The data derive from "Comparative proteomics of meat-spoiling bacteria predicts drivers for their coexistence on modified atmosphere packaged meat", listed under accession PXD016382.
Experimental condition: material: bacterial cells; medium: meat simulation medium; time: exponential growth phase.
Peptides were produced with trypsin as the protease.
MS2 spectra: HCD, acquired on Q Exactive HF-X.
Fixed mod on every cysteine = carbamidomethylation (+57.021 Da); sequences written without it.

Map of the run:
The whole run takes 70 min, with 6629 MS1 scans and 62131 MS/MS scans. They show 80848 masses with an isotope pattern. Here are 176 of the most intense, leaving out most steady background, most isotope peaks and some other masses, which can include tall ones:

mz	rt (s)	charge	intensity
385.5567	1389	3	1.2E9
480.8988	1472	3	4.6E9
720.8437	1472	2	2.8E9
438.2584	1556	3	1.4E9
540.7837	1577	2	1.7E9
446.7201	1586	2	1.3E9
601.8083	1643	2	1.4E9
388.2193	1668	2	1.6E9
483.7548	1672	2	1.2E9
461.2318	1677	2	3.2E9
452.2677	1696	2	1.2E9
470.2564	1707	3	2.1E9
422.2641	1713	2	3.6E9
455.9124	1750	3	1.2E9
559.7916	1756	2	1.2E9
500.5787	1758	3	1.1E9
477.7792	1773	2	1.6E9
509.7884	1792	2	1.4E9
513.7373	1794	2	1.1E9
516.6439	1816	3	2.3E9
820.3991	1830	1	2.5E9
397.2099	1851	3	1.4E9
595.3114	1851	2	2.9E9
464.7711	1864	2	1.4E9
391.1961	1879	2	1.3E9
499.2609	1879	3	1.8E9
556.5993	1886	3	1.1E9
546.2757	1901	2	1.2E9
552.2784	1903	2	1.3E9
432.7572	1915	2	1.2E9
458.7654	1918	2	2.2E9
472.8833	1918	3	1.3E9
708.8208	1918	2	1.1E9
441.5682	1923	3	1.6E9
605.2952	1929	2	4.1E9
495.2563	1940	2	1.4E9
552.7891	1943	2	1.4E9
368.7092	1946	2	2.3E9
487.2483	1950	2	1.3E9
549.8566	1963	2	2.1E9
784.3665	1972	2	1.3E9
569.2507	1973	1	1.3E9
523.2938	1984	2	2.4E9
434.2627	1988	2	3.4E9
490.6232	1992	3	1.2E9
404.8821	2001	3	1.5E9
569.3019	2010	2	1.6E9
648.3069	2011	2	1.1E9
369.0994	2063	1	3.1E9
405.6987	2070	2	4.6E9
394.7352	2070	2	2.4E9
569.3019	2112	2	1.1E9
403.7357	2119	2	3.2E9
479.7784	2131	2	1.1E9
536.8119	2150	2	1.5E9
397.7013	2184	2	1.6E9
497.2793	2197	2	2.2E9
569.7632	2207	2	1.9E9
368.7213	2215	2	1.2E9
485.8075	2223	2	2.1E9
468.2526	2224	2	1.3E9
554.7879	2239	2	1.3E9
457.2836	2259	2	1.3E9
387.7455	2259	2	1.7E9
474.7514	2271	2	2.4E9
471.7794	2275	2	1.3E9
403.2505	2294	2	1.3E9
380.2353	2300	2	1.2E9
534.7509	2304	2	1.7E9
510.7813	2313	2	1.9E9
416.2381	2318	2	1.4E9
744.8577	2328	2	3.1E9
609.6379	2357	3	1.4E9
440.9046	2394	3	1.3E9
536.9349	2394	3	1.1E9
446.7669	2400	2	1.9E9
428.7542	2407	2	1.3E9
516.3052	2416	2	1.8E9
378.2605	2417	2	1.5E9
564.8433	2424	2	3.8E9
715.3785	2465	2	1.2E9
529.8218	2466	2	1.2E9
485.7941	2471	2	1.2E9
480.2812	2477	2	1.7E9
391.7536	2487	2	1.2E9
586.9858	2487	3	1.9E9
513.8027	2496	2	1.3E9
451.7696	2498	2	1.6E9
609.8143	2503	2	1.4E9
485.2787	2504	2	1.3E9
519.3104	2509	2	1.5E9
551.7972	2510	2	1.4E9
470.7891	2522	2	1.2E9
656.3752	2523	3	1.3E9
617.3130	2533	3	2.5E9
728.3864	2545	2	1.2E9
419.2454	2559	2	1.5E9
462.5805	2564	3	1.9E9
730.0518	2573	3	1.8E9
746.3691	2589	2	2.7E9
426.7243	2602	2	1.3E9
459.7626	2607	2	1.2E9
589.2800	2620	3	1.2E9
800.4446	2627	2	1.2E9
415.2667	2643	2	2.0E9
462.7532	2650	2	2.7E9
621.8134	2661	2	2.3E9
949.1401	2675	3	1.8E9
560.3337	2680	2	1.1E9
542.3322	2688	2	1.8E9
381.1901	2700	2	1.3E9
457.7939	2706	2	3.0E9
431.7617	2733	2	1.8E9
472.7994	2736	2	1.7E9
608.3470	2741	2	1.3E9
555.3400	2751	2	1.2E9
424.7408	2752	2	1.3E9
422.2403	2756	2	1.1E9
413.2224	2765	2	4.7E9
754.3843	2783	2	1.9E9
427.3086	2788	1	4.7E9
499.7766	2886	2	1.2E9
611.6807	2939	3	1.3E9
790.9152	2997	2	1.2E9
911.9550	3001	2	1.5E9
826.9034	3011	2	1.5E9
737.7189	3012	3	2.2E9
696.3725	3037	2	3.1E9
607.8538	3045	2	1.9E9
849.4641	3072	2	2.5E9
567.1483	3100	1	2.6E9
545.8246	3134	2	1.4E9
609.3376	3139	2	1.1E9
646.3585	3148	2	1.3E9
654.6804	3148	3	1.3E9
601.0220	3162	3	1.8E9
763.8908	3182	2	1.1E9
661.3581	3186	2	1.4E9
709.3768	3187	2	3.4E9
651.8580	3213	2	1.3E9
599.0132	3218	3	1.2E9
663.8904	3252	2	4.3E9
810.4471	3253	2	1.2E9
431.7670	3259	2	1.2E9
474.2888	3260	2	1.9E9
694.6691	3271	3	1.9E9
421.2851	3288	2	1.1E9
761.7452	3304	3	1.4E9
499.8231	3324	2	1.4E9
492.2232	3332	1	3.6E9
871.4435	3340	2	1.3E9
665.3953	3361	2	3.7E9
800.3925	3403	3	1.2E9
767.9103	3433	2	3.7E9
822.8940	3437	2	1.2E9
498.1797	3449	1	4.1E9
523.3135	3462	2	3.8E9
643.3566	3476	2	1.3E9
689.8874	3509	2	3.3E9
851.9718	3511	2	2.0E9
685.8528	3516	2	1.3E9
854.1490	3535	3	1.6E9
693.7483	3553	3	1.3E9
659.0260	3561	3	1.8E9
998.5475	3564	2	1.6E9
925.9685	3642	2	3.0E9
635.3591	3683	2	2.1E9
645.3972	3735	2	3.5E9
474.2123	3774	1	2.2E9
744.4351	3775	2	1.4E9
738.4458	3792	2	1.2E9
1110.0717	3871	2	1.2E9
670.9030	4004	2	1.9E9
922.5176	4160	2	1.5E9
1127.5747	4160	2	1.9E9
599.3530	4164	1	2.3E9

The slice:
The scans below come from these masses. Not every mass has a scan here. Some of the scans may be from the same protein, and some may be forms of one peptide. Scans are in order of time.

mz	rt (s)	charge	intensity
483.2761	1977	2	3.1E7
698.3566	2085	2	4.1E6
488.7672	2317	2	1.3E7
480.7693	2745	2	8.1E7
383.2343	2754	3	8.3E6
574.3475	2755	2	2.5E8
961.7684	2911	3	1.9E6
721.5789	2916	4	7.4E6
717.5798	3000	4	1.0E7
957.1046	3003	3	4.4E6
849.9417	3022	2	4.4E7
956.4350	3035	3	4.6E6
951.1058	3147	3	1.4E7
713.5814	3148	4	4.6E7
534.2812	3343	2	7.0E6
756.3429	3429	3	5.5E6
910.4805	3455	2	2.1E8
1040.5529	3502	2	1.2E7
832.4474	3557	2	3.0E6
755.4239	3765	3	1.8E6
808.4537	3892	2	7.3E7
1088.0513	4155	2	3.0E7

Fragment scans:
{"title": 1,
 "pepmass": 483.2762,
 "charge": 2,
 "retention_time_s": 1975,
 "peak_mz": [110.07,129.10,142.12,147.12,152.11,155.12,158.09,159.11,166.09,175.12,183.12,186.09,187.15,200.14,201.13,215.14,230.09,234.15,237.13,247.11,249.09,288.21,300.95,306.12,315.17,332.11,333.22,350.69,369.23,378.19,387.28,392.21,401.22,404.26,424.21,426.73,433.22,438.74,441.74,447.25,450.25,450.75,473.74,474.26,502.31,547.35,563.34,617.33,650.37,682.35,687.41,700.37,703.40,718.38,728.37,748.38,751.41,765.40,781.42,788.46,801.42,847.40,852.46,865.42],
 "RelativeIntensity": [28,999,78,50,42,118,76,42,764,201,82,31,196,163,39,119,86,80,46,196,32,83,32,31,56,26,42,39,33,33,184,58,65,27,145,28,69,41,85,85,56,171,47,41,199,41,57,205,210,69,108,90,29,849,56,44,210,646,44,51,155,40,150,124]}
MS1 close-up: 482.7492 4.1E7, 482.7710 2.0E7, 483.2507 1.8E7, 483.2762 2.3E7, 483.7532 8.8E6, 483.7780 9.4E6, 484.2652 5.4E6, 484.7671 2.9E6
Marked peaks:
ion	m/z
y1 +K	147.12
y2 +S	234.15
y3 +V	333.22
y5 +TL	547.35
y7 +GM(ox)	751.41
y8 +T	852.46
y8++	426.73
b2 +LT	215.14
y1-H2O	129.10
y7-CH4SO	687.41
y8-CH4SO	788.46
b8-H2O	801.42
a2	187.15
Peptide: LTGM(ox)TLVSK (highly likely)
Protein: phosphoenolpyruvate--glycerone phosphotransferase (dhaL, A0AAW9K7H3)
Further peaks fit a co-eluting peptide: VM(ox)TDDVIR [z=2] - y1 175.12, b2 247.11, y2 288.21, y3 387.28, y4 502.31, y5 617.33, y6 718.38, y7 865.42

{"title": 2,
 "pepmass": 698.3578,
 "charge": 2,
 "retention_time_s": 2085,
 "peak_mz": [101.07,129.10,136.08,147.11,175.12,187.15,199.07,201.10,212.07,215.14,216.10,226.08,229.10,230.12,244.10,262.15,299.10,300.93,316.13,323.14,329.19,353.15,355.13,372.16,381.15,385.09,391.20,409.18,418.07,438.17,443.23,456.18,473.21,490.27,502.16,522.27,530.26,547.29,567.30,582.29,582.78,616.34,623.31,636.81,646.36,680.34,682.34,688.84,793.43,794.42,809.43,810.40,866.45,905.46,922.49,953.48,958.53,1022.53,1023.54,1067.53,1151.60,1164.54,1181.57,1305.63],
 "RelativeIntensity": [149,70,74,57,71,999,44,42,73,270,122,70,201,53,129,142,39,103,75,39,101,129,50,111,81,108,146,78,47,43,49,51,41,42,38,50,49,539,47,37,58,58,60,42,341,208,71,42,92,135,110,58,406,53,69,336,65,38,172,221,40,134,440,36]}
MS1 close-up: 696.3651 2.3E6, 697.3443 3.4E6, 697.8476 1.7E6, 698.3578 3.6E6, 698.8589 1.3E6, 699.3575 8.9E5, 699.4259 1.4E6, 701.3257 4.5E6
Marked peaks:
ion	m/z
y1 +R	175.12
y2 +S	262.15
y3 +E	391.20
y4 +V	490.27
y5 +G	547.29
y6 +V	646.36
y7 +Y	809.43
y8 +G	866.45
y9 +S	953.48
y10 +N	1067.53
y11 +N	1181.57
b2 +TI	215.14
b3 +N	329.19
b4 +N	443.23
b5 +S	530.26
y11-NH3	1164.54
y11-H2O++	582.29
y11-NH3++	582.78
a2	187.15
int. NN-CO	201.10
int. NN	229.10
int. NNS	316.13
imm Y	136.08
Peptide: TINNSGYVGVESR (almost certain)
Protein: LacI family DNA-binding transcriptional regulator (RAK27_09720, A0AAW9JR36)
Further peaks fit a co-eluting peptide: NEQTQLGTIM(ox)DK [z=2] - y1 147.11, b2 244.10, b3 372.16, y3 409.18, b4 473.21, y4 522.27, y5 623.31, y6 680.34, y7 793.43, y9 1022.53

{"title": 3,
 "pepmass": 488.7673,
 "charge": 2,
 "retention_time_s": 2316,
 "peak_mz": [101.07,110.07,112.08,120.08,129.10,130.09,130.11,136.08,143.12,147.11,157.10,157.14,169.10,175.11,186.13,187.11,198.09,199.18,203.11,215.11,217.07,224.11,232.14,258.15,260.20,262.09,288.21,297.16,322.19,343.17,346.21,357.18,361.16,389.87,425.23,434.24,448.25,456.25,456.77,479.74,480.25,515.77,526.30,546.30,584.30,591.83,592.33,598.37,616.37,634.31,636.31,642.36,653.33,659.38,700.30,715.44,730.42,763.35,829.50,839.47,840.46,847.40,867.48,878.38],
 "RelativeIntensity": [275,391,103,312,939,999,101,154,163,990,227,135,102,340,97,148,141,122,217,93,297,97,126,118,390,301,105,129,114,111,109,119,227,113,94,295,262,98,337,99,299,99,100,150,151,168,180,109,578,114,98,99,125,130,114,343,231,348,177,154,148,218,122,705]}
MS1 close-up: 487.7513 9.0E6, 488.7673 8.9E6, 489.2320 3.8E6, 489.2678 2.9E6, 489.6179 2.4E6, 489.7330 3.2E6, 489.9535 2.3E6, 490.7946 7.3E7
Marked peaks:
ion	m/z
y1 +K	147.11
y2 +I	260.20
y5 +ENI	616.37
y6 +V	715.44
b2 +M(ox)N	262.09
b3 +V	361.16
y1-H2O	129.10
y1-NH3	130.09
y5-H2O	598.37
b2-CH4SO	198.09
b3-CH4SO	297.16
b6-CH4SO	653.33
b6-NH3	700.30
precursor-CH4SO++	456.77
precursor-NH3++	480.25
int. NVE	343.17
int. ENI	357.18
int. VENI	456.25
y1-H2O isotope	130.11
Peptide: M(ox)NVENIIK (almost certain)
Protein: phosphoenolpyruvate--glycerone phosphotransferase (dhaL, A0AAW9K7H3)

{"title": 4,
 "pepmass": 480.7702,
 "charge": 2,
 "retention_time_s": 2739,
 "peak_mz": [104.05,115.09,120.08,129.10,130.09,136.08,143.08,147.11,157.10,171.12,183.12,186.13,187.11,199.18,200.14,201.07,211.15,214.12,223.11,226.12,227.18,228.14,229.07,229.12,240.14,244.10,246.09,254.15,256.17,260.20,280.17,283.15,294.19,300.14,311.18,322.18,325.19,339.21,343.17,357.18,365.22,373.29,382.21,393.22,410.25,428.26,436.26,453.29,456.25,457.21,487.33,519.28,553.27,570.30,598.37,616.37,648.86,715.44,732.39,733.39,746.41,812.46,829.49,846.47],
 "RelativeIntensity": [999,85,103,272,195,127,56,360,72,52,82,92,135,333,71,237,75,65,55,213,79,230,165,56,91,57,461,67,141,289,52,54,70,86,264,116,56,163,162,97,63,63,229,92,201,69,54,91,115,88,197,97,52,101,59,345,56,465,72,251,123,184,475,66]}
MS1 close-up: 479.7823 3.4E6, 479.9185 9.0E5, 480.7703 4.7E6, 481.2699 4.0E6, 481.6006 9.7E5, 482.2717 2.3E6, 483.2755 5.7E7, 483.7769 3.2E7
Relative to scan 3, the neutral mass is about 15.99 Da lighter. The peaks in common include that scan's y1, y2, y5 and y6. Moved by the same mass: that scan's b2 to 246.09.
Marked peaks:
ion	m/z
y1 +K	147.11
y2 +I	260.20
y3 +I	373.29
y4 +N	487.33
y5 +E	616.37
y6 +V	715.44
y7 +N	829.49
b2 +MN	246.09
y1-H2O	129.10
y1-NH3	130.09
y5-H2O	598.37
y7-NH3	812.46
b2-NH3	229.07
int. NV-CO	186.13
int. II-CO	199.18
int. NI-CO	200.14
int. NV	214.12
int. II	227.18
int. NI	228.14
int. VE	229.12
int. EN	244.10
int. NVE	343.17
int. ENI	357.18
int. VENI	456.25
int. NVEN	457.21
imm M	104.05
Peptide: MNVENIIK (almost certain)
Protein: phosphoenolpyruvate--glycerone phosphotransferase (dhaL, A0AAW9K7H3)

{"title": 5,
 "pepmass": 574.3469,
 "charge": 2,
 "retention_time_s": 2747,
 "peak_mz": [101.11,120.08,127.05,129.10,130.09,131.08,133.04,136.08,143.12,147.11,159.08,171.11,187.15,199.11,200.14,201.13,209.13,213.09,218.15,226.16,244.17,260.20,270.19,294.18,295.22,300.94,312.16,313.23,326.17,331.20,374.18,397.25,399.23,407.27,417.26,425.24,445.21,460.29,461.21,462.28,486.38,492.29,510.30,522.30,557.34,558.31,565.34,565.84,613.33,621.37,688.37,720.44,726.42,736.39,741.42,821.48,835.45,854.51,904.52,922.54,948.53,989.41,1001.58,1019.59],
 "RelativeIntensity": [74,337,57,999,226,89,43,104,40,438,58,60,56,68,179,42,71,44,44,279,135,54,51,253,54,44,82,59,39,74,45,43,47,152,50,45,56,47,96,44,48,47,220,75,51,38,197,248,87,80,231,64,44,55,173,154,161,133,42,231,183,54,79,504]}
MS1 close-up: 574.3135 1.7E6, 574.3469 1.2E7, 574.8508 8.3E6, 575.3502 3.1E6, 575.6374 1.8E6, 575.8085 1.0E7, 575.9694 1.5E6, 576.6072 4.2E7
Marked peaks:
ion	m/z
y1 +K	147.11
y2 +F	294.18
y3 +I	407.27
y4 +D	522.30
y5 +V	621.37
y6 +V	720.44
y7 +T	821.48
y8 +T	922.54
y9 +P	1019.59
y9++	510.30
b2 +KP	226.16
b7	741.42
b8 +I	854.51
b9 +F	1001.58
y1-H2O	129.10
y1-NH3	130.09
y8-H2O	904.52
b2-NH3	209.13
b9-H2O++	492.29
a1	101.11
precursor-H2O++	565.34
precursor-NH3++	565.84
int. PT-CO	171.11
int. PT	199.11
int. TV	201.13
int. PTTV	399.23
int. PTTVVD	613.33
imm F	120.08
Peptide: KPTTVVDIFK (almost certain)
Protein: phosphoenolpyruvate--glycerone phosphotransferase (dhaL, A0AAW9K7H3)
Further peaks fit a co-eluting peptide: AKLFPEFAPK [z=2] - b2 200.14, y2 244.17, b3 313.23, y4 462.28, y6 688.37, y7 835.45, y8 948.53

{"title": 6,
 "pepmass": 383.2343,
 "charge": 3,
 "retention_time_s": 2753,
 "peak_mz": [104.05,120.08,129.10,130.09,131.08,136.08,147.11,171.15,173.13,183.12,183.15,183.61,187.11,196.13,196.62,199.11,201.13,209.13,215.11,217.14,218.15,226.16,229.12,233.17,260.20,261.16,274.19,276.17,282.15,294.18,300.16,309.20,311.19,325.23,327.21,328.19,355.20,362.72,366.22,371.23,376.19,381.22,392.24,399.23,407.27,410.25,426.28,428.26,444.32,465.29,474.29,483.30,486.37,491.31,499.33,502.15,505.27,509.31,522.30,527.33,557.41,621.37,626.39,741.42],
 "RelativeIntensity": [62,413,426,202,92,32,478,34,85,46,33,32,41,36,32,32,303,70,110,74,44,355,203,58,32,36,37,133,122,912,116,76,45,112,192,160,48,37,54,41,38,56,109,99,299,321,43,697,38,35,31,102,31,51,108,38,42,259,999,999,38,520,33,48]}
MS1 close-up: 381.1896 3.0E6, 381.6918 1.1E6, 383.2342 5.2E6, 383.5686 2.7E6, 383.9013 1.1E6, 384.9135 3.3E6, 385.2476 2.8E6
The same neutral mass as scan 5, at another charge and at about the same time. Shared peaks include scan 5's b2, b7, y1, y2, y3, y4 and y5.
Marked peaks:
ion	m/z
y1 +K	147.11
y2 +F	294.18
y3 +I	407.27
y4 +D	522.30
y5 +V	621.37
y5++	311.19
b2 +KP	226.16
b3 +T	327.21
b4 +T	428.26
b5 +V	527.33
b6 +V	626.39
b7 +D	741.42
y1-H2O	129.10
y1-NH3	130.09
y2-H2O	276.17
y4-NH3	505.27
b2-NH3	209.13
b3-H2O	309.20
b4-H2O	410.25
b5-H2O	509.31
a5	499.33
int. TV-CO	173.13
int. TV-H2O	183.12
int. VD-CO	187.11
int. PT	199.11
int. TV	201.13
int. VD	215.11
int. DI	229.12
int. IF-CO	233.17
int. IF	261.16
int. PTT-H2O	282.15
int. PTT	300.16
int. VDI	328.19
int. DIF	376.19
int. PTTV	399.23
imm F	120.08
Peptide: KPTTVVDIFK (almost certain)
Protein: phosphoenolpyruvate--glycerone phosphotransferase (dhaL, A0AAW9K7H3)

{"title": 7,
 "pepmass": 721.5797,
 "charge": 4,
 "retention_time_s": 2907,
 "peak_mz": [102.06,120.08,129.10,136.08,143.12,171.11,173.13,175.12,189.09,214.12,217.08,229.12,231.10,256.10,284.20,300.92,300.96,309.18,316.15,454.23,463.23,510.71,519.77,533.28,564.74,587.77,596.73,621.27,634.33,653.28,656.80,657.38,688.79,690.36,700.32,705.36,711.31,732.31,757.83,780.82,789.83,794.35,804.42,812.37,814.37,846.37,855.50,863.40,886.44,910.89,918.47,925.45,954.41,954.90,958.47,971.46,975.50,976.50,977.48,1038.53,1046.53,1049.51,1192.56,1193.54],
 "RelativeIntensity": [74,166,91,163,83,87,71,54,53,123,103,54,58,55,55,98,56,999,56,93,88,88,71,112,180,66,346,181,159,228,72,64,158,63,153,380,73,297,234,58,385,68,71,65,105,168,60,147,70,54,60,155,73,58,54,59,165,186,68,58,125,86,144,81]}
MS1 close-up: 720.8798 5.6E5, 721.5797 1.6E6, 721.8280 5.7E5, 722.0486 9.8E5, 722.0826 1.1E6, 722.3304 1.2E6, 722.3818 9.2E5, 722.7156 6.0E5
Marked peaks:
ion	m/z
y1 +R	175.12
y9++	510.71
y11++ +GD	596.73
y12++ +I	653.28
y13++ +A	688.79
y14++ +S	732.31
y15++ +D	789.83
y16++ +L	846.37
y17++ +E	910.89
y18++ +S	954.41
b2 +VN	214.12
b7	863.40
b8 +L	976.50
b10 +SE	1192.56
y11-CH4SO++	564.74
y12-CH4SO++	621.27
y13-CH4SO++	656.80
y14-CH4SO++	700.32
y15-CH4SO++	757.83
y15-H2O++	780.82
y16-CH4SO++	814.37
b8-H2O	958.47
b10-H2O++	587.77
int. LDS	316.15
imm E	102.06
imm Y	136.08
Peptide: VNENKDYLSELDSAIGDGDHGM(ox)NM(ox)AR (almost certain)
Protein: phosphoenolpyruvate--glycerone phosphotransferase (dhaL, A0AAW9K7H3)

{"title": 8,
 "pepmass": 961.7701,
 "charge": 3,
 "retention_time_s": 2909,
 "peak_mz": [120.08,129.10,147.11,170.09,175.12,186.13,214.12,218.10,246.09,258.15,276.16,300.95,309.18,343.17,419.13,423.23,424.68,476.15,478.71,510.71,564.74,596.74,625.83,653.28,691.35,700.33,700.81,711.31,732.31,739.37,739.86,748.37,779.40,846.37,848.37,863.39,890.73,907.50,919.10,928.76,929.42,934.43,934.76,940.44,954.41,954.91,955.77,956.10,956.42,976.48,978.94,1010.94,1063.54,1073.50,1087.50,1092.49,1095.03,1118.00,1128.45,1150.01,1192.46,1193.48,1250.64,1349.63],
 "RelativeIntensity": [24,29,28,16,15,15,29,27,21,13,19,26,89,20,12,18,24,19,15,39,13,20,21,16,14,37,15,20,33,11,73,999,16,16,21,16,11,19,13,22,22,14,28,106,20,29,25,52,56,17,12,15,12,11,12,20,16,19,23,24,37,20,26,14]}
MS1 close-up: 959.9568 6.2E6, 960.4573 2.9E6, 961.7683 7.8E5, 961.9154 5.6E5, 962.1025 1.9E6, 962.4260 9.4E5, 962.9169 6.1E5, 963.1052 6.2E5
The same neutral mass as scan 7, at another charge and at about the same time. Recurring here: scan 7's b8, y1, y9++, y11++, y12++, y14++, y16++ and y18++.
Marked peaks:
ion	m/z
y1 +R	175.12
y6	711.31
y7 +H	848.37
y7++	424.68
y9++ +GD	510.71
y11 +GD	1192.46
y11++	596.74
y12++ +I	653.28
y14++ +SA	732.31
y16++ +LD	846.37
y18++ +SE	954.41
y19++ +L	1010.94
y20++ +Y	1092.49
y21++ +D	1150.01
y24+++ +ENK	890.73
b2 +VN	214.12
b3 +E	343.17
b6 +NKD	700.33
b7 +Y	863.39
b8 +L	976.48
b9 +S	1063.54
y9-CH4SO	956.42
y9-CH4SO++	478.71
y11-CH4SO++	564.74
y21-CH4SO++	1118.00
a2	186.13
precursor-CH4SO+++	940.44
precursor-H2O+++	955.77
precursor-NH3+++	956.10
y18++ isotope	954.91
Peptide: VNENKDYLSELDSAIGDGDHGM(ox)NM(ox)AR (highly likely)
Protein: phosphoenolpyruvate--glycerone phosphotransferase (dhaL, A0AAW9K7H3)

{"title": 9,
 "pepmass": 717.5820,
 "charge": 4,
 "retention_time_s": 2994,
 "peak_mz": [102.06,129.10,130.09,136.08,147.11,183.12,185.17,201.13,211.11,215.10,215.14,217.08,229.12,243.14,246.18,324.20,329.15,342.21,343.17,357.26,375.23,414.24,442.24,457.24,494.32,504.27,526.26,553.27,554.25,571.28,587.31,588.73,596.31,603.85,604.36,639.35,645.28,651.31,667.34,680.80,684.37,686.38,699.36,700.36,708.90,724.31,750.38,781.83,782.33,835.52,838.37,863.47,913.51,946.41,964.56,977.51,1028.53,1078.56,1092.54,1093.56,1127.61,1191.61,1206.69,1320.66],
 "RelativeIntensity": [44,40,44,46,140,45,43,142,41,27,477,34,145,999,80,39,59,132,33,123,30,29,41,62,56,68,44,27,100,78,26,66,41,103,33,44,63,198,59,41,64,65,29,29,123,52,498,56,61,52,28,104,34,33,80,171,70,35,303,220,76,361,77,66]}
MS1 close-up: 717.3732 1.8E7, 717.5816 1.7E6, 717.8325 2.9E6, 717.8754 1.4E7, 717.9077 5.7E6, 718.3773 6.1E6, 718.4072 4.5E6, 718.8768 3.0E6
Marked peaks:
ion	m/z
y11++	588.73
y12++ +I	645.28
y13++ +A	680.80
y14++ +S	724.31
y15++ +D	781.83
y16++ +L	838.37
y18++ +SE	946.41
b3 +VNE	343.17
imm E	102.06
imm Y	136.08
y15++ isotope	782.33
Peptide: VNENKDYLSELDSAIGDGDHGM(ox)NMAR (about even); or VNENKDYLSELDSAIGDGDHGMNM(ox)AR (about even)
Protein: phosphoenolpyruvate--glycerone phosphotransferase (dhaL, A0AAW9K7H3)
Further peaks fit a co-eluting peptide: IEVDNIVM(ox)EEVK [z=2] - y1 147.11, b2 243.14, y2 246.18, b3 342.21, y3 375.23, b4 457.24, y4 504.27, b5 571.28, y5 651.31, b6 684.37, y6 750.38, y7 863.47, y8 977.51, y9 1092.54, y10 1191.61, y11 1320.66

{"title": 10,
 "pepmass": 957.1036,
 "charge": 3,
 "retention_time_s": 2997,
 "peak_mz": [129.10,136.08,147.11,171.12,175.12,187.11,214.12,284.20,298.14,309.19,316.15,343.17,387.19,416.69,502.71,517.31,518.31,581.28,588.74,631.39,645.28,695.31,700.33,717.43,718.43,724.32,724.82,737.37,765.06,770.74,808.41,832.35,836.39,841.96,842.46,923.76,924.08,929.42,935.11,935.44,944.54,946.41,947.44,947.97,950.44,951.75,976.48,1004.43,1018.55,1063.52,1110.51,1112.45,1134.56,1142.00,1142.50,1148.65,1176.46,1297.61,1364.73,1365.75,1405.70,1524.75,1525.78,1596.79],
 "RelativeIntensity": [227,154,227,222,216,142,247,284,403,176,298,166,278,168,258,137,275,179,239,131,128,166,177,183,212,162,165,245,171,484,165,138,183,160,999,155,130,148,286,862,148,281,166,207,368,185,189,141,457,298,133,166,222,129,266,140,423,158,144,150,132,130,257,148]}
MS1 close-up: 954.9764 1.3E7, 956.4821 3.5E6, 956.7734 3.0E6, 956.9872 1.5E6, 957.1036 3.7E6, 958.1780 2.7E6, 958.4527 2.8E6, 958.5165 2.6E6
Marked peaks:
ion	m/z
y1 +R	175.12
y6	695.31
y7++ +H	416.69
y9++ +GD	502.71
y11 +GD	1176.46
y11++	588.74
y12++ +I	645.28
y14++ +SA	724.32
y18++	946.41
y21++ +DYL	1142.00
b2 +VN	214.12
b3 +E	343.17
b6 +NKD	700.33
b8 +YL	976.48
b9 +S	1063.52
precursor-H2O+++	950.44
int. LDS-H2O	298.14
int. LDS	316.15
int. LDSA	387.19
imm Y	136.08
y14++ isotope	724.82
y21++ isotope	1142.50
Peptide: VNENKDYLSELDSAIGDGDHGM(ox)NMAR with an M+2 precursor (about even); or VNENKDYLSELDSAIGDGDHGMNM(ox)AR with an M+2 precursor (about even)
Protein: phosphoenolpyruvate--glycerone phosphotransferase (dhaL, A0AAW9K7H3)

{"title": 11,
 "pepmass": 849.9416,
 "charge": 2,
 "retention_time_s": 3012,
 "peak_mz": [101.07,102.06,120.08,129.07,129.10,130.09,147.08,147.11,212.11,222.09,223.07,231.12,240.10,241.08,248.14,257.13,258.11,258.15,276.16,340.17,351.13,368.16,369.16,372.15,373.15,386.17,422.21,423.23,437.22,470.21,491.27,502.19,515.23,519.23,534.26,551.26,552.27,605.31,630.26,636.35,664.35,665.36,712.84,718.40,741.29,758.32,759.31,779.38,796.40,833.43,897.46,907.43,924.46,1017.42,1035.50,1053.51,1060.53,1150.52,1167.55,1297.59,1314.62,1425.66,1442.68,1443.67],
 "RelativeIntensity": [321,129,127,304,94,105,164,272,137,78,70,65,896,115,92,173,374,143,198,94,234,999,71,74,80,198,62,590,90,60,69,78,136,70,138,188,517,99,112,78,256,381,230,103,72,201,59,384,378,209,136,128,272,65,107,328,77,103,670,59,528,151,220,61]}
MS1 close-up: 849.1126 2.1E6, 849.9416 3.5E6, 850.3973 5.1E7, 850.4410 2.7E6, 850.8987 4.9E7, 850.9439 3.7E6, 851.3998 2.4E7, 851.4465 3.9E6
Marked peaks:
ion	m/z
y1 +K	147.11
y4 +GM(ox)A	422.21
y9	897.46
y10 +Y	1060.53
y13++ +GPL	664.35
y1-NH3	130.09
a2	129.10
imm F	120.08
Peptide: VGGASGPLYGSAFIGM(ox)AK (highly likely)
Protein: phosphoenolpyruvate--glycerone phosphotransferase (dhaL, A0AAW9K7H3)

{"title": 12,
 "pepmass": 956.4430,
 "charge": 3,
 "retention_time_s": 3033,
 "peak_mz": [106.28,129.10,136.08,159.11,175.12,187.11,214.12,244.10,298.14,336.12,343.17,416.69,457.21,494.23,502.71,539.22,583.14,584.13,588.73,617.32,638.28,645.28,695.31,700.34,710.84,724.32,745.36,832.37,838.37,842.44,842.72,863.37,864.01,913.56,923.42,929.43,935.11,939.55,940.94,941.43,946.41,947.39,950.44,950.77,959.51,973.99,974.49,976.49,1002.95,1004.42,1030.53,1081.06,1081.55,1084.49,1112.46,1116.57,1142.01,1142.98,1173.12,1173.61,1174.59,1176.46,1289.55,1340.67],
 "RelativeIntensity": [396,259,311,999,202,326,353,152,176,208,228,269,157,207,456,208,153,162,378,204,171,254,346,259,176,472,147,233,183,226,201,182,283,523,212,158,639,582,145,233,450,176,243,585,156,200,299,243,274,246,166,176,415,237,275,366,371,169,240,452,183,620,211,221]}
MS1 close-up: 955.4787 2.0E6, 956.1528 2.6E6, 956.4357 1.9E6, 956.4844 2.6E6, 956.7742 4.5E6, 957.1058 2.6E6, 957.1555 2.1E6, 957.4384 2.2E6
Compared with scan 8, the neutral mass is about 15.98 Da lighter. Shared peaks include scan 8's b2, b3, b6, b8 and y1. Shifted by that mass, divided by the ion's charge: that scan's y7++ to 416.69, y9++ to 502.71, y11 to 1176.46, y11++ to 588.73, y14++ to 724.32.
Marked peaks:
ion	m/z
y1 +R	175.12
y5	638.28
y6 +G	695.31
y7 +H	832.37
y7++	416.69
y8 +D	947.39
y9 +G	1004.42
y9++	502.71
y11 +GD	1176.46
y11++	588.73
y12 +I	1289.55
y12++	645.28
y14++ +SA	724.32
y16++ +LD	838.37
y18++ +SE	946.41
y19++ +L	1002.95
y20++ +Y	1084.49
y21++ +D	1142.01
b2 +VN	214.12
b3 +E	343.17
b4 +N	457.21
b6 +KD	700.34
b8 +YL	976.49
b12++	710.84
y11-CH4SO	1112.46
precursor-CH4SO+++	935.11
precursor-H2O+++	950.44
precursor-NH3+++	950.77
int. NE	244.10
imm Y	136.08
Peptide: VNENKDYLSELDSAIGDGDHGMNM(ox)AR (about even); or VNENKDYLSELDSAIGDGDHGM(ox)NMAR (less likely)
Protein: phosphoenolpyruvate--glycerone phosphotransferase (dhaL, A0AAW9K7H3)

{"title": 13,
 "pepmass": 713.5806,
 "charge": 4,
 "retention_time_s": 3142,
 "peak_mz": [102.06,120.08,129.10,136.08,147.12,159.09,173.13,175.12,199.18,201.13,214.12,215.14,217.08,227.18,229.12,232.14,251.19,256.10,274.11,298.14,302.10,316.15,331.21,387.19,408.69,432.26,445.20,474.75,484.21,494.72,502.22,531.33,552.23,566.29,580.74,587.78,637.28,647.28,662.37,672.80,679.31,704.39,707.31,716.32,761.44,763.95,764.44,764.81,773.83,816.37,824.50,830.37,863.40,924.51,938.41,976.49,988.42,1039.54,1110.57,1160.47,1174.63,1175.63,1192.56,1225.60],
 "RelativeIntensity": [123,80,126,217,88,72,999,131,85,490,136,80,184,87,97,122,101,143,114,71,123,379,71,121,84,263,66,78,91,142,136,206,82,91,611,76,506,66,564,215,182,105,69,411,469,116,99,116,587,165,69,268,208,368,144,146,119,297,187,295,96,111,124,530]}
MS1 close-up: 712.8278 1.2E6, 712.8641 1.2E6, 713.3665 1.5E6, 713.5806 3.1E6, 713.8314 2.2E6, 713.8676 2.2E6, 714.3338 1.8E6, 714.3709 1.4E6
Relative to scan 8, the neutral mass is about 32.00 Da lighter. The peaks in common include scan 8's b2, b7, b8 and y1. Shifted by that mass, divided by the ion's charge: that scan's y6 to 679.31, y7 to 816.37, y7++ to 408.69, y9++ to 494.72, y11 to 1160.47.
Marked peaks:
ion	m/z
y1 +R	175.12
y6	679.31
y7 +H	816.37
y7++	408.69
y9 +GD	988.42
y9++	494.72
y10++ +D	552.23
y11 +G	1160.47
y11++	580.74
y12++ +I	637.28
y13++ +A	672.80
y14++ +S	716.32
y15++ +D	773.83
y16++ +L	830.37
y18++ +SE	938.41
b2 +VN	214.12
b7	863.40
b8 +L	976.49
b10 +SE	1192.56
y14-H2O++	707.31
b10-H2O++	587.78
int. DSA-H2O	256.10
int. DSA	274.11
int. SELD	445.20
imm E	102.06
imm Y	136.08
Peptide: VNENKDYLSELDSAIGDGDHGMNMAR (almost certain)
Protein: phosphoenolpyruvate--glycerone phosphotransferase (dhaL, A0AAW9K7H3)
Further peaks fit a co-eluting peptide: SIDADYVMVTVGR [z=2] - b2 201.13, y2 232.14, b3 316.15, y3 331.21, b4 387.19, y4 432.26, b5 502.22, y5 531.33, y6 662.37, y7 761.44, y8 924.51, y9 1039.54, y10 1110.57, y11 1225.60

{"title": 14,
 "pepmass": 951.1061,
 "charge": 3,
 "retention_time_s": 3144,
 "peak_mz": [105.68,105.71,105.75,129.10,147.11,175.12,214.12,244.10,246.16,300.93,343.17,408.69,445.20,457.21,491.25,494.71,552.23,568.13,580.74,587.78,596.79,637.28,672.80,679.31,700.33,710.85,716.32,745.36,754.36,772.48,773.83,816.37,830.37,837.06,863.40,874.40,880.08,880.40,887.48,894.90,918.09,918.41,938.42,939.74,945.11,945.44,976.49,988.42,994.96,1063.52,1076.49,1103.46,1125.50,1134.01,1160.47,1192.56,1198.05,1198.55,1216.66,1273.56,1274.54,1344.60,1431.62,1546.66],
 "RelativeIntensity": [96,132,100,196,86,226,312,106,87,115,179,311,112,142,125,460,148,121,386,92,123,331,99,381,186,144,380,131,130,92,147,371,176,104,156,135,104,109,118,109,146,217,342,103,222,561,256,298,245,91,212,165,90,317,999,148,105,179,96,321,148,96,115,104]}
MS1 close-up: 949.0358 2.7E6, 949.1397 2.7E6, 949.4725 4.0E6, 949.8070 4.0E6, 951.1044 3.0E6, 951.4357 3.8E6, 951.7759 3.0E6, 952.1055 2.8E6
The same neutral mass as scan 13, at another charge and at about the same time. Recurring here: that scan's y11, y11++, y12++, y13++, y14++, y15++, y16++ and y18++.
Marked peaks:
ion	m/z
y1 +R	175.12
y2 +A	246.16
y4 +NM	491.25
y6 +GM	679.31
y7 +H	816.37
y7++	408.69
y9 +GD	988.42
y9++	494.71
y10 +D	1103.46
y10++	552.23
y11 +G	1160.47
y11++	580.74
y12 +I	1273.56
y12++	637.28
y13 +A	1344.60
y13++	672.80
y14 +S	1431.62
y14++	716.32
y15 +D	1546.66
y15++	773.83
y16++ +L	830.37
y17++ +E	894.90
y18++ +S	938.42
y19++ +L	994.96
y20++ +Y	1076.49
y21++ +D	1134.01
y22++ +K	1198.05
y23+++ +N	837.06
b2 +VN	214.12
b3 +E	343.17
b4 +N	457.21
b6 +KD	700.33
b7 +Y	863.40
b8 +L	976.49
b9 +S	1063.52
b10 +E	1192.56
b10++	596.79
b12++ +LD	710.85
b13++ +S	754.36
y21-NH3++	1125.50
b10-H2O++	587.78
b13-H2O++	745.36
precursor-H2O+++	945.11
precursor-NH3+++	945.44
int. NE	244.10
int. SELD	445.20
y22++ isotope	1198.55
Peptide: VNENKDYLSELDSAIGDGDHGMNMAR (almost certain)
Protein: phosphoenolpyruvate--glycerone phosphotransferase (dhaL, A0AAW9K7H3)

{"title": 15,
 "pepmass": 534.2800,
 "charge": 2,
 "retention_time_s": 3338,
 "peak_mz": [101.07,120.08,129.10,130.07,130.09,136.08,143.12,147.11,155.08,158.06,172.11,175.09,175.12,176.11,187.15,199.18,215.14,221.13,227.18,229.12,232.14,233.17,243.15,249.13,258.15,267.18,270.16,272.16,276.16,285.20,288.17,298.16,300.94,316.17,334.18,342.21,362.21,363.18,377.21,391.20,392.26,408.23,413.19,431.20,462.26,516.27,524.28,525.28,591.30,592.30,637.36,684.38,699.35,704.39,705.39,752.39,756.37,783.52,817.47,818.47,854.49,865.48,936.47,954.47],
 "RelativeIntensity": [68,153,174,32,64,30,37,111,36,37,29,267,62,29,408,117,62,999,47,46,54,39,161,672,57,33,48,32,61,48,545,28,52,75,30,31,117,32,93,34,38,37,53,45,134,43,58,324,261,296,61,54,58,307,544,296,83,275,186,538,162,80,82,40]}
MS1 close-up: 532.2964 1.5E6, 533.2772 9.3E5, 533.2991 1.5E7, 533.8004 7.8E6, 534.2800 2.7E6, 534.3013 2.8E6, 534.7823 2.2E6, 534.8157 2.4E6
Marked peaks:
ion	m/z
y1 +K	147.11
y2 +E	276.16
y3 +T	377.21
y4 +F	524.28
y5 +L	637.36
y6 +D	752.39
y7 +L	865.48
b2 +W(ox)L	316.17
b3 +D	431.20
y1-H2O	129.10
y1-NH3	130.09
y2-H2O	258.15
b2-H2O	298.16
b3-H2O	413.19
a1	175.09
a2	288.17
precursor-H2O++	525.28
int. LDL	342.21
int. LFT	362.21
imm F	120.08
Peptide: W(ox)LDLFTEK (more likely than not)
Protein: phosphoenolpyruvate--glycerone phosphotransferase (dhaL, A0AAW9K7H3), if the peptide is right

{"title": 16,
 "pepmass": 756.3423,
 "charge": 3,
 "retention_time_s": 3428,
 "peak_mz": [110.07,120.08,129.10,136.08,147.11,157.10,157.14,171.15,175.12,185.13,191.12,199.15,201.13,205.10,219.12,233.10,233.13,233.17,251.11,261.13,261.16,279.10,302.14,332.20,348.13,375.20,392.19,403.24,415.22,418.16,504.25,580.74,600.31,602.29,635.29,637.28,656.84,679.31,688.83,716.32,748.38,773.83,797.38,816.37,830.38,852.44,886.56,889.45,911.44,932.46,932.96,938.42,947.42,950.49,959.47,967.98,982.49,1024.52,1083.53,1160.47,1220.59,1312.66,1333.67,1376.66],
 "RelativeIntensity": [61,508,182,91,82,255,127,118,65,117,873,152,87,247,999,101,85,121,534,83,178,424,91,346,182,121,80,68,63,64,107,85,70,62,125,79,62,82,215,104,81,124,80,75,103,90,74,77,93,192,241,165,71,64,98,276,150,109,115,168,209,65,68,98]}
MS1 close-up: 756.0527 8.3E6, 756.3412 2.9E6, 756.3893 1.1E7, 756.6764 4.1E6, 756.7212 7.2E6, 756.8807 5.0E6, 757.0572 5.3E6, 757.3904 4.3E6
Compared with scan 13, the neutral mass is about 584.29 Da lighter. Shared peaks include that scan's y7, y11, y11++, y12++, y14++, y15++, y16++ and y18++.
Marked peaks:
ion	m/z
y1 +R	175.12
y6	679.31
y7 +H	816.37
y11	1160.47
y11++	580.74
y12++ +I	637.28
y14++ +SA	716.32
y15++ +D	773.83
y16++ +L	830.38
y18++ +SE	938.42
b2 +DY	279.10
b3 +L	392.19
a2	251.11
imm H	110.07
imm Y	136.08
Peptide: DYLSELDSAIGDGDHGMNMAR (almost certain)
Protein: phosphoenolpyruvate--glycerone phosphotransferase (dhaL, A0AAW9K7H3)

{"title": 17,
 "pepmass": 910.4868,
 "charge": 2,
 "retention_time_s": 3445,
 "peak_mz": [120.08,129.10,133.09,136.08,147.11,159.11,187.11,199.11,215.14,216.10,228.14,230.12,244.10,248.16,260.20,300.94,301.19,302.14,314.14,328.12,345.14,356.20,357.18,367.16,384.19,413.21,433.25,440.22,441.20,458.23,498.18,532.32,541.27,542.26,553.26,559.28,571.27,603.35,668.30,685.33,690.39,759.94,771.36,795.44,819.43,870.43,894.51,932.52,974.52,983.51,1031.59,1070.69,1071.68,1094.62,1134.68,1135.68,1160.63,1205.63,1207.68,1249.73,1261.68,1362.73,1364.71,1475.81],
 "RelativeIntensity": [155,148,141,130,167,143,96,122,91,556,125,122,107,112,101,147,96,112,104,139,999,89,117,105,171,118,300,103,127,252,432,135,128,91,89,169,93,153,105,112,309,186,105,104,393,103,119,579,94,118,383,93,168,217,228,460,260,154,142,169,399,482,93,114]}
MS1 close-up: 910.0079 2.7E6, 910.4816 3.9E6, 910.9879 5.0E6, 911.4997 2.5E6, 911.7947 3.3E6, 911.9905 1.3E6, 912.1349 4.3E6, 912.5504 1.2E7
Marked peaks:
ion	m/z
y1 +K	147.11
y2 +T	248.16
y4 +NA	433.25
y5 +V	532.32
y6 +A	603.35
y7 +S	690.39
y8 +E	819.43
y9 +I	932.52
y10 +V	1031.59
y11 +E	1160.63
y12 +T	1261.68
y13 +T	1362.73
y14 +L	1475.81
b2 +TN	216.10
b3 +E	345.14
b4 +L	458.23
b5 +T	559.28
y1-H2O	129.10
y3-H2O	301.19
b3-NH3	328.12
b4-H2O	440.22
b4-NH3	441.20
b5-H2O	541.27
b5-NH3	542.26
b7-H2O	771.36
b8-H2O	870.43
b9-H2O	983.51
int. LT	215.14
int. NE	244.10
int. AVNA	356.20
int. NEL	357.18
Peptide: TNELTTEVIESAVNATK (highly likely)
Protein: phosphoenolpyruvate--glycerone phosphotransferase (dhaL, A0AAW9K7H3)

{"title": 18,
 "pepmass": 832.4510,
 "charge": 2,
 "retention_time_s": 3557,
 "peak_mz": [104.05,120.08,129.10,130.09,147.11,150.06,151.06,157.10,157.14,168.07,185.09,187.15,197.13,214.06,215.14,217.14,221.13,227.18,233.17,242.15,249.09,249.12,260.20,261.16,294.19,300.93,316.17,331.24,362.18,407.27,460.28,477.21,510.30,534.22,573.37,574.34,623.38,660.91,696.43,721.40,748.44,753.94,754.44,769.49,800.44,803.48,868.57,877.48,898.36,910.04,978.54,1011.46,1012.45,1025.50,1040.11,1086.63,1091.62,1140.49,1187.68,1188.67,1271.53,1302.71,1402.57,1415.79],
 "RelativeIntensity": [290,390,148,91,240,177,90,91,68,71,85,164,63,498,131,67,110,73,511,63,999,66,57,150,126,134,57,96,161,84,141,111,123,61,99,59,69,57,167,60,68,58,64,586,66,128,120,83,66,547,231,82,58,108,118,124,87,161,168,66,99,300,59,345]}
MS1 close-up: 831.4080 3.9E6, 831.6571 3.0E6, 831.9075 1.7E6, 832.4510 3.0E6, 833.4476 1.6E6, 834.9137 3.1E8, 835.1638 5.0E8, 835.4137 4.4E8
Marked peaks:
ion	m/z
y1 +K	147.11
y2 +I	260.20
y3 +A	331.24
y4 +E	460.28
y5 +I	573.37
y7 +PV	769.49
y8 +V	868.57
y9 +W(diox)	1086.63
y10 +T	1187.68
y11 +D	1302.71
y12 +I	1415.79
b2 +TM(ox)	249.09
b3 +I	362.18
b4 +D	477.21
y1-H2O	129.10
y1-NH3	130.09
b2-CH4SO	185.09
precursor-CH4SO++	800.44
int. PVIEA	510.30
int. DTW(diox)V	534.22
int. PVIEAI	623.38
imm M	104.05
Peptide: TM(ox)IDTW(diox)VPVIEAIK (highly likely)
Protein: phosphoenolpyruvate--glycerone phosphotransferase (dhaL, A0AAW9K7H3)

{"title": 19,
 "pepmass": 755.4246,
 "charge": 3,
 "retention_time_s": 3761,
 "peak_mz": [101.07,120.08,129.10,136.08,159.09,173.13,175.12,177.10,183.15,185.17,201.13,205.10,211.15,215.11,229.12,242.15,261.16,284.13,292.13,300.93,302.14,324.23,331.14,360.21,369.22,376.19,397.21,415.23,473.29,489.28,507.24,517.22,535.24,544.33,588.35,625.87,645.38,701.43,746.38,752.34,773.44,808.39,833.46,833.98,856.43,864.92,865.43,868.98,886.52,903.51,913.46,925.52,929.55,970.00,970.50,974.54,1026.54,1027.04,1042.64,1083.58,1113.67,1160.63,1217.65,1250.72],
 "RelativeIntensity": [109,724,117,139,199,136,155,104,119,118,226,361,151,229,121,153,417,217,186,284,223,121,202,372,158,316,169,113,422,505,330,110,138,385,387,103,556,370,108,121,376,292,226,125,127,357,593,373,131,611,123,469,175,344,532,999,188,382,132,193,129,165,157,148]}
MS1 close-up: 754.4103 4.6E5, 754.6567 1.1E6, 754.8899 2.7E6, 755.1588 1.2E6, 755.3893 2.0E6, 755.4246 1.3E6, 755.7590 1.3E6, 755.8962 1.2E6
Marked peaks:
ion	m/z
y1 +R	175.12
y8	929.55
y9 +L	1042.64
y10 +A	1113.67
y11 +H	1250.72
y11++	625.87
y15++	833.46
y16++ +A	868.98
y17++ +I	925.52
b2 +VD	215.11
b3 +S	302.14
b4 +I	415.23
b3-H2O	284.13
b4-H2O	397.21
imm Q	101.07
Peptide: VDSIIASNDVHALSILQEALR (almost certain)
Protein: LacI family DNA-binding transcriptional regulator (RAK27_09720, A0AAW9JR36)

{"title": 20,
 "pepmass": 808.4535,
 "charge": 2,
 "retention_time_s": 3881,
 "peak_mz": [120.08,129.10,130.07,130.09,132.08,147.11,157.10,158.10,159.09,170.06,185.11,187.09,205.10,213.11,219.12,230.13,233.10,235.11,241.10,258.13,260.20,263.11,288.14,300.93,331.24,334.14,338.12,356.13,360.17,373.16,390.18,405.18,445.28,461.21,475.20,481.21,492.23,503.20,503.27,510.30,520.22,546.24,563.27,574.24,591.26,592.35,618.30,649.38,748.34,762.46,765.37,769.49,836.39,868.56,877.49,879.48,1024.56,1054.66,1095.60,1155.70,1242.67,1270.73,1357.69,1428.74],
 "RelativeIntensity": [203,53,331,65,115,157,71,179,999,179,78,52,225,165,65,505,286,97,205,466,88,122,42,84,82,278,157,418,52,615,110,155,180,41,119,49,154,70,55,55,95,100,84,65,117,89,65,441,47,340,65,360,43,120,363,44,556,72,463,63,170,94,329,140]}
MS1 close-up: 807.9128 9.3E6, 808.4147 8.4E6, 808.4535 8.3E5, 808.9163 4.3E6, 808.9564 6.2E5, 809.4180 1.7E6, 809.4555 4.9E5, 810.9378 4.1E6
Compared with scan 18, this peptide measures about 48.00 Da lighter. Recurring here: scan 18's y1, y2, y3, y7 and y8.
Marked peaks:
ion	m/z
y1 +K	147.11
y2 +I	260.20
y3 +A	331.24
y7	769.49
y8 +V	868.56
y9 +W	1054.66
y10 +T	1155.70
y11 +D	1270.73
b2 +TM	233.10
b4 +ID	461.21
b6 +TW	748.34
y1-H2O	129.10
y1-NH3	130.09
a2	205.10
int. PVIEA	510.30
imm W	159.09
Peptide: TMIDTWVPVIEAIK (almost certain)
Protein: phosphoenolpyruvate--glycerone phosphotransferase (dhaL, A0AAW9K7H3)
Further peaks fit a co-eluting peptide: WADFAFEVGFNAIK [z=2] - b2 258.13, b3 373.16, y4 445.28, b4 520.22, b5 591.26, y5 592.35, y6 649.38, y8 877.49, y9 1024.56, y10 1095.60, y11 1242.67, y12 1357.69, y13 1428.74

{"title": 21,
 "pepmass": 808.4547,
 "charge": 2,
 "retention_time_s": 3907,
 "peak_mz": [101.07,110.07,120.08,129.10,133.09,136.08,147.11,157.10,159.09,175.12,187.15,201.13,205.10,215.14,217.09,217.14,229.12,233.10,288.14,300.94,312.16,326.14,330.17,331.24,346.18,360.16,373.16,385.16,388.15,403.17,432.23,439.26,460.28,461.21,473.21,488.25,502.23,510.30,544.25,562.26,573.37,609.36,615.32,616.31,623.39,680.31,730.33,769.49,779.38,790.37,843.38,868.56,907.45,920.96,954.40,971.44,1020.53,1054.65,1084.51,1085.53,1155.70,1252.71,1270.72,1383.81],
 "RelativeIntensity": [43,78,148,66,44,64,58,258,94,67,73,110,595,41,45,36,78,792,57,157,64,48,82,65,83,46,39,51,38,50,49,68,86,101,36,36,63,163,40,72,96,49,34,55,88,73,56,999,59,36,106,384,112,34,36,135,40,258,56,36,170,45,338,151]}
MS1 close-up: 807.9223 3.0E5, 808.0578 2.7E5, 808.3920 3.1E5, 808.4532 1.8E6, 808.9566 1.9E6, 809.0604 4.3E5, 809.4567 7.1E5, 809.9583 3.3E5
Same precursor as scan 20 and at about the same time. The peaks in common include scan 20's b4, y1, y3, y7, y8, y9, y10 and y11.
Marked peaks:
ion	m/z
y1 +K	147.11
y3 +AI	331.24
y4 +E	460.28
y5 +I	573.37
y7 +PV	769.49
y8 +V	868.56
y9 +W	1054.65
y10 +T	1155.70
y11 +D	1270.72
y12 +I	1383.81
b2 +TM	233.10
b3 +I	346.18
b4 +D	461.21
b5 +T	562.26
y1-H2O	129.10
y11-H2O	1252.71
b5-H2O	544.25
b6-H2O	730.33
a2	205.10
int. ID-CO	201.13
int. DT	217.09
int. ID	229.12
int. TW	288.14
int. IDT-H2O	312.16
int. IDT	330.17
int. MID	360.16
int. DTW-H2O	385.16
int. DTW	403.17
int. PVIE	439.26
int. DTWV	502.23
int. PVIEA	510.30
int. PVIEAI	623.39
imm W	159.09
Peptide: TMIDTWVPVIEAIK (almost certain)
Protein: phosphoenolpyruvate--glycerone phosphotransferase (dhaL, A0AAW9K7H3)

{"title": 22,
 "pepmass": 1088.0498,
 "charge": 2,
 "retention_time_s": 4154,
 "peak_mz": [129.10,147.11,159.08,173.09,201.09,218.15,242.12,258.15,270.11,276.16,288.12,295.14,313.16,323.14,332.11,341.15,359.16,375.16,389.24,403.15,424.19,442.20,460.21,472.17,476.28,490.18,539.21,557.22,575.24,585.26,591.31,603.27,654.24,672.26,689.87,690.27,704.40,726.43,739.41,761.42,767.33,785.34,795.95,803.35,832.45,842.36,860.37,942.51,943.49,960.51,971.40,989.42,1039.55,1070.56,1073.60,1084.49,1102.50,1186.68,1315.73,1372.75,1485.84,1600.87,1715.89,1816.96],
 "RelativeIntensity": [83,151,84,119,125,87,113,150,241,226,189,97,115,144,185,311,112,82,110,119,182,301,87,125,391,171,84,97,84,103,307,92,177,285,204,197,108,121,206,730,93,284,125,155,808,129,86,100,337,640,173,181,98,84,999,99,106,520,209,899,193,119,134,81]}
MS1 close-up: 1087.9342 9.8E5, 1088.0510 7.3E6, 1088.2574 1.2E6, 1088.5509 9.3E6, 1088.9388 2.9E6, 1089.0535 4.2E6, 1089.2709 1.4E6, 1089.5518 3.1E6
Marked peaks:
ion	m/z
y1 +K	147.11
y2 +E	276.16
y3 +I	389.24
y4 +S	476.28
y5 +D	591.31
y6 +L	704.40
y7 +G	761.42
y8 +A	832.45
y9 +Q	960.51
y10 +L	1073.60
y11 +I	1186.68
y12 +E	1315.73
y13 +G	1372.75
y14 +L	1485.84
y15 +D	1600.87
y16 +D	1715.89
b2 +EA	201.09
b3 +S	288.12
b4 +A	359.16
b5 +T	460.21
b6 +D	575.24
b7 +D	690.27
b8 +L	803.35
b9 +G	860.37
b10 +E	989.42
b11 +I	1102.50
y1-H2O	129.10
y2-H2O	258.15
y9-H2O	942.51
y9-NH3	943.49
b3-H2O	270.11
b4-H2O	341.15
b5-H2O	442.20
b7-H2O	672.26
b8-H2O	785.34
b9-H2O	842.36
b10-H2O	971.40
b11-H2O	1084.49
a2	173.09
int. AS	159.08
int. TDD	332.11
int. SATD	375.16
int. ATDD	403.15
Peptide: EASATDDLGEILQAGLDSIEK (almost certain)
Protein: phosphoenolpyruvate--glycerone phosphotransferase (dhaL, A0AAW9K7H3)

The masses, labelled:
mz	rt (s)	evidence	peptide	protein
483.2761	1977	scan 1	LTGM(ox)TLVSK	dhaL
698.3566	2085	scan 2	TINNSGYVGVESR	LacI family DNA-binding transcriptional regulator (A0AAW9JR36)
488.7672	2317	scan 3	M(ox)NVENIIK	dhaL
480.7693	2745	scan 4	MNVENIIK	dhaL
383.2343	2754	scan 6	KPTTVVDIFK	dhaL
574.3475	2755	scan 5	KPTTVVDIFK	dhaL
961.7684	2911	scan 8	VNENKDYLSELDSAIGDGDHGM(ox)NM(ox)AR	dhaL
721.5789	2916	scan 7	VNENKDYLSELDSAIGDGDHGM(ox)NM(ox)AR	dhaL
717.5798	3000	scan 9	VNENKDYLSELDSAIGDGDHGM(ox)NMAR (site uncertain)	dhaL
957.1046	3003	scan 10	VNENKDYLSELDSAIGDGDHGM(ox)NMAR with an M+2 precursor (site uncertain)	dhaL
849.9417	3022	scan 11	VGGASGPLYGSAFIGM(ox)AK	dhaL
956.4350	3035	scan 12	VNENKDYLSELDSAIGDGDHGMNM(ox)AR (site uncertain)	dhaL
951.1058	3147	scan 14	VNENKDYLSELDSAIGDGDHGMNMAR	dhaL
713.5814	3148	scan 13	VNENKDYLSELDSAIGDGDHGMNMAR	dhaL
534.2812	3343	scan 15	W(ox)LDLFTEK (uncertain)	dhaL, if the peptide is right
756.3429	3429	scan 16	DYLSELDSAIGDGDHGMNMAR	dhaL
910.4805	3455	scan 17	TNELTTEVIESAVNATK	dhaL
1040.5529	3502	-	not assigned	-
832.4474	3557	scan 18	TM(ox)IDTW(diox)VPVIEAIK	dhaL
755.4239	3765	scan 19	VDSIIASNDVHALSILQEALR	LacI family DNA-binding transcriptional regulator (A0AAW9JR36)
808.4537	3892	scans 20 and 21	TMIDTWVPVIEAIK	dhaL
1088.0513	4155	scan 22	EASATDDLGEILQAGLDSIEK	dhaL

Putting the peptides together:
- Scans 1, 3, 4, 5, 6, 7, 8, 9, 10, 11, 12, 13, 14, 16, 17, 18, 20, 21 and 22: 9 peptides of phosphoenolpyruvate--glycerone phosphotransferase (dhaL, A0AAW9K7H3). These scans cover residues 1-8, 17-42, 55-112 and 122-152 of its 194 residues. Scan 15 may belong here too.
- Scans 2 and 19: 2 peptides of LacI family DNA-binding transcriptional regulator (RAK27_09720, A0AAW9JR36). These scans cover residues 21-33 and 229-249 of its 326 residues.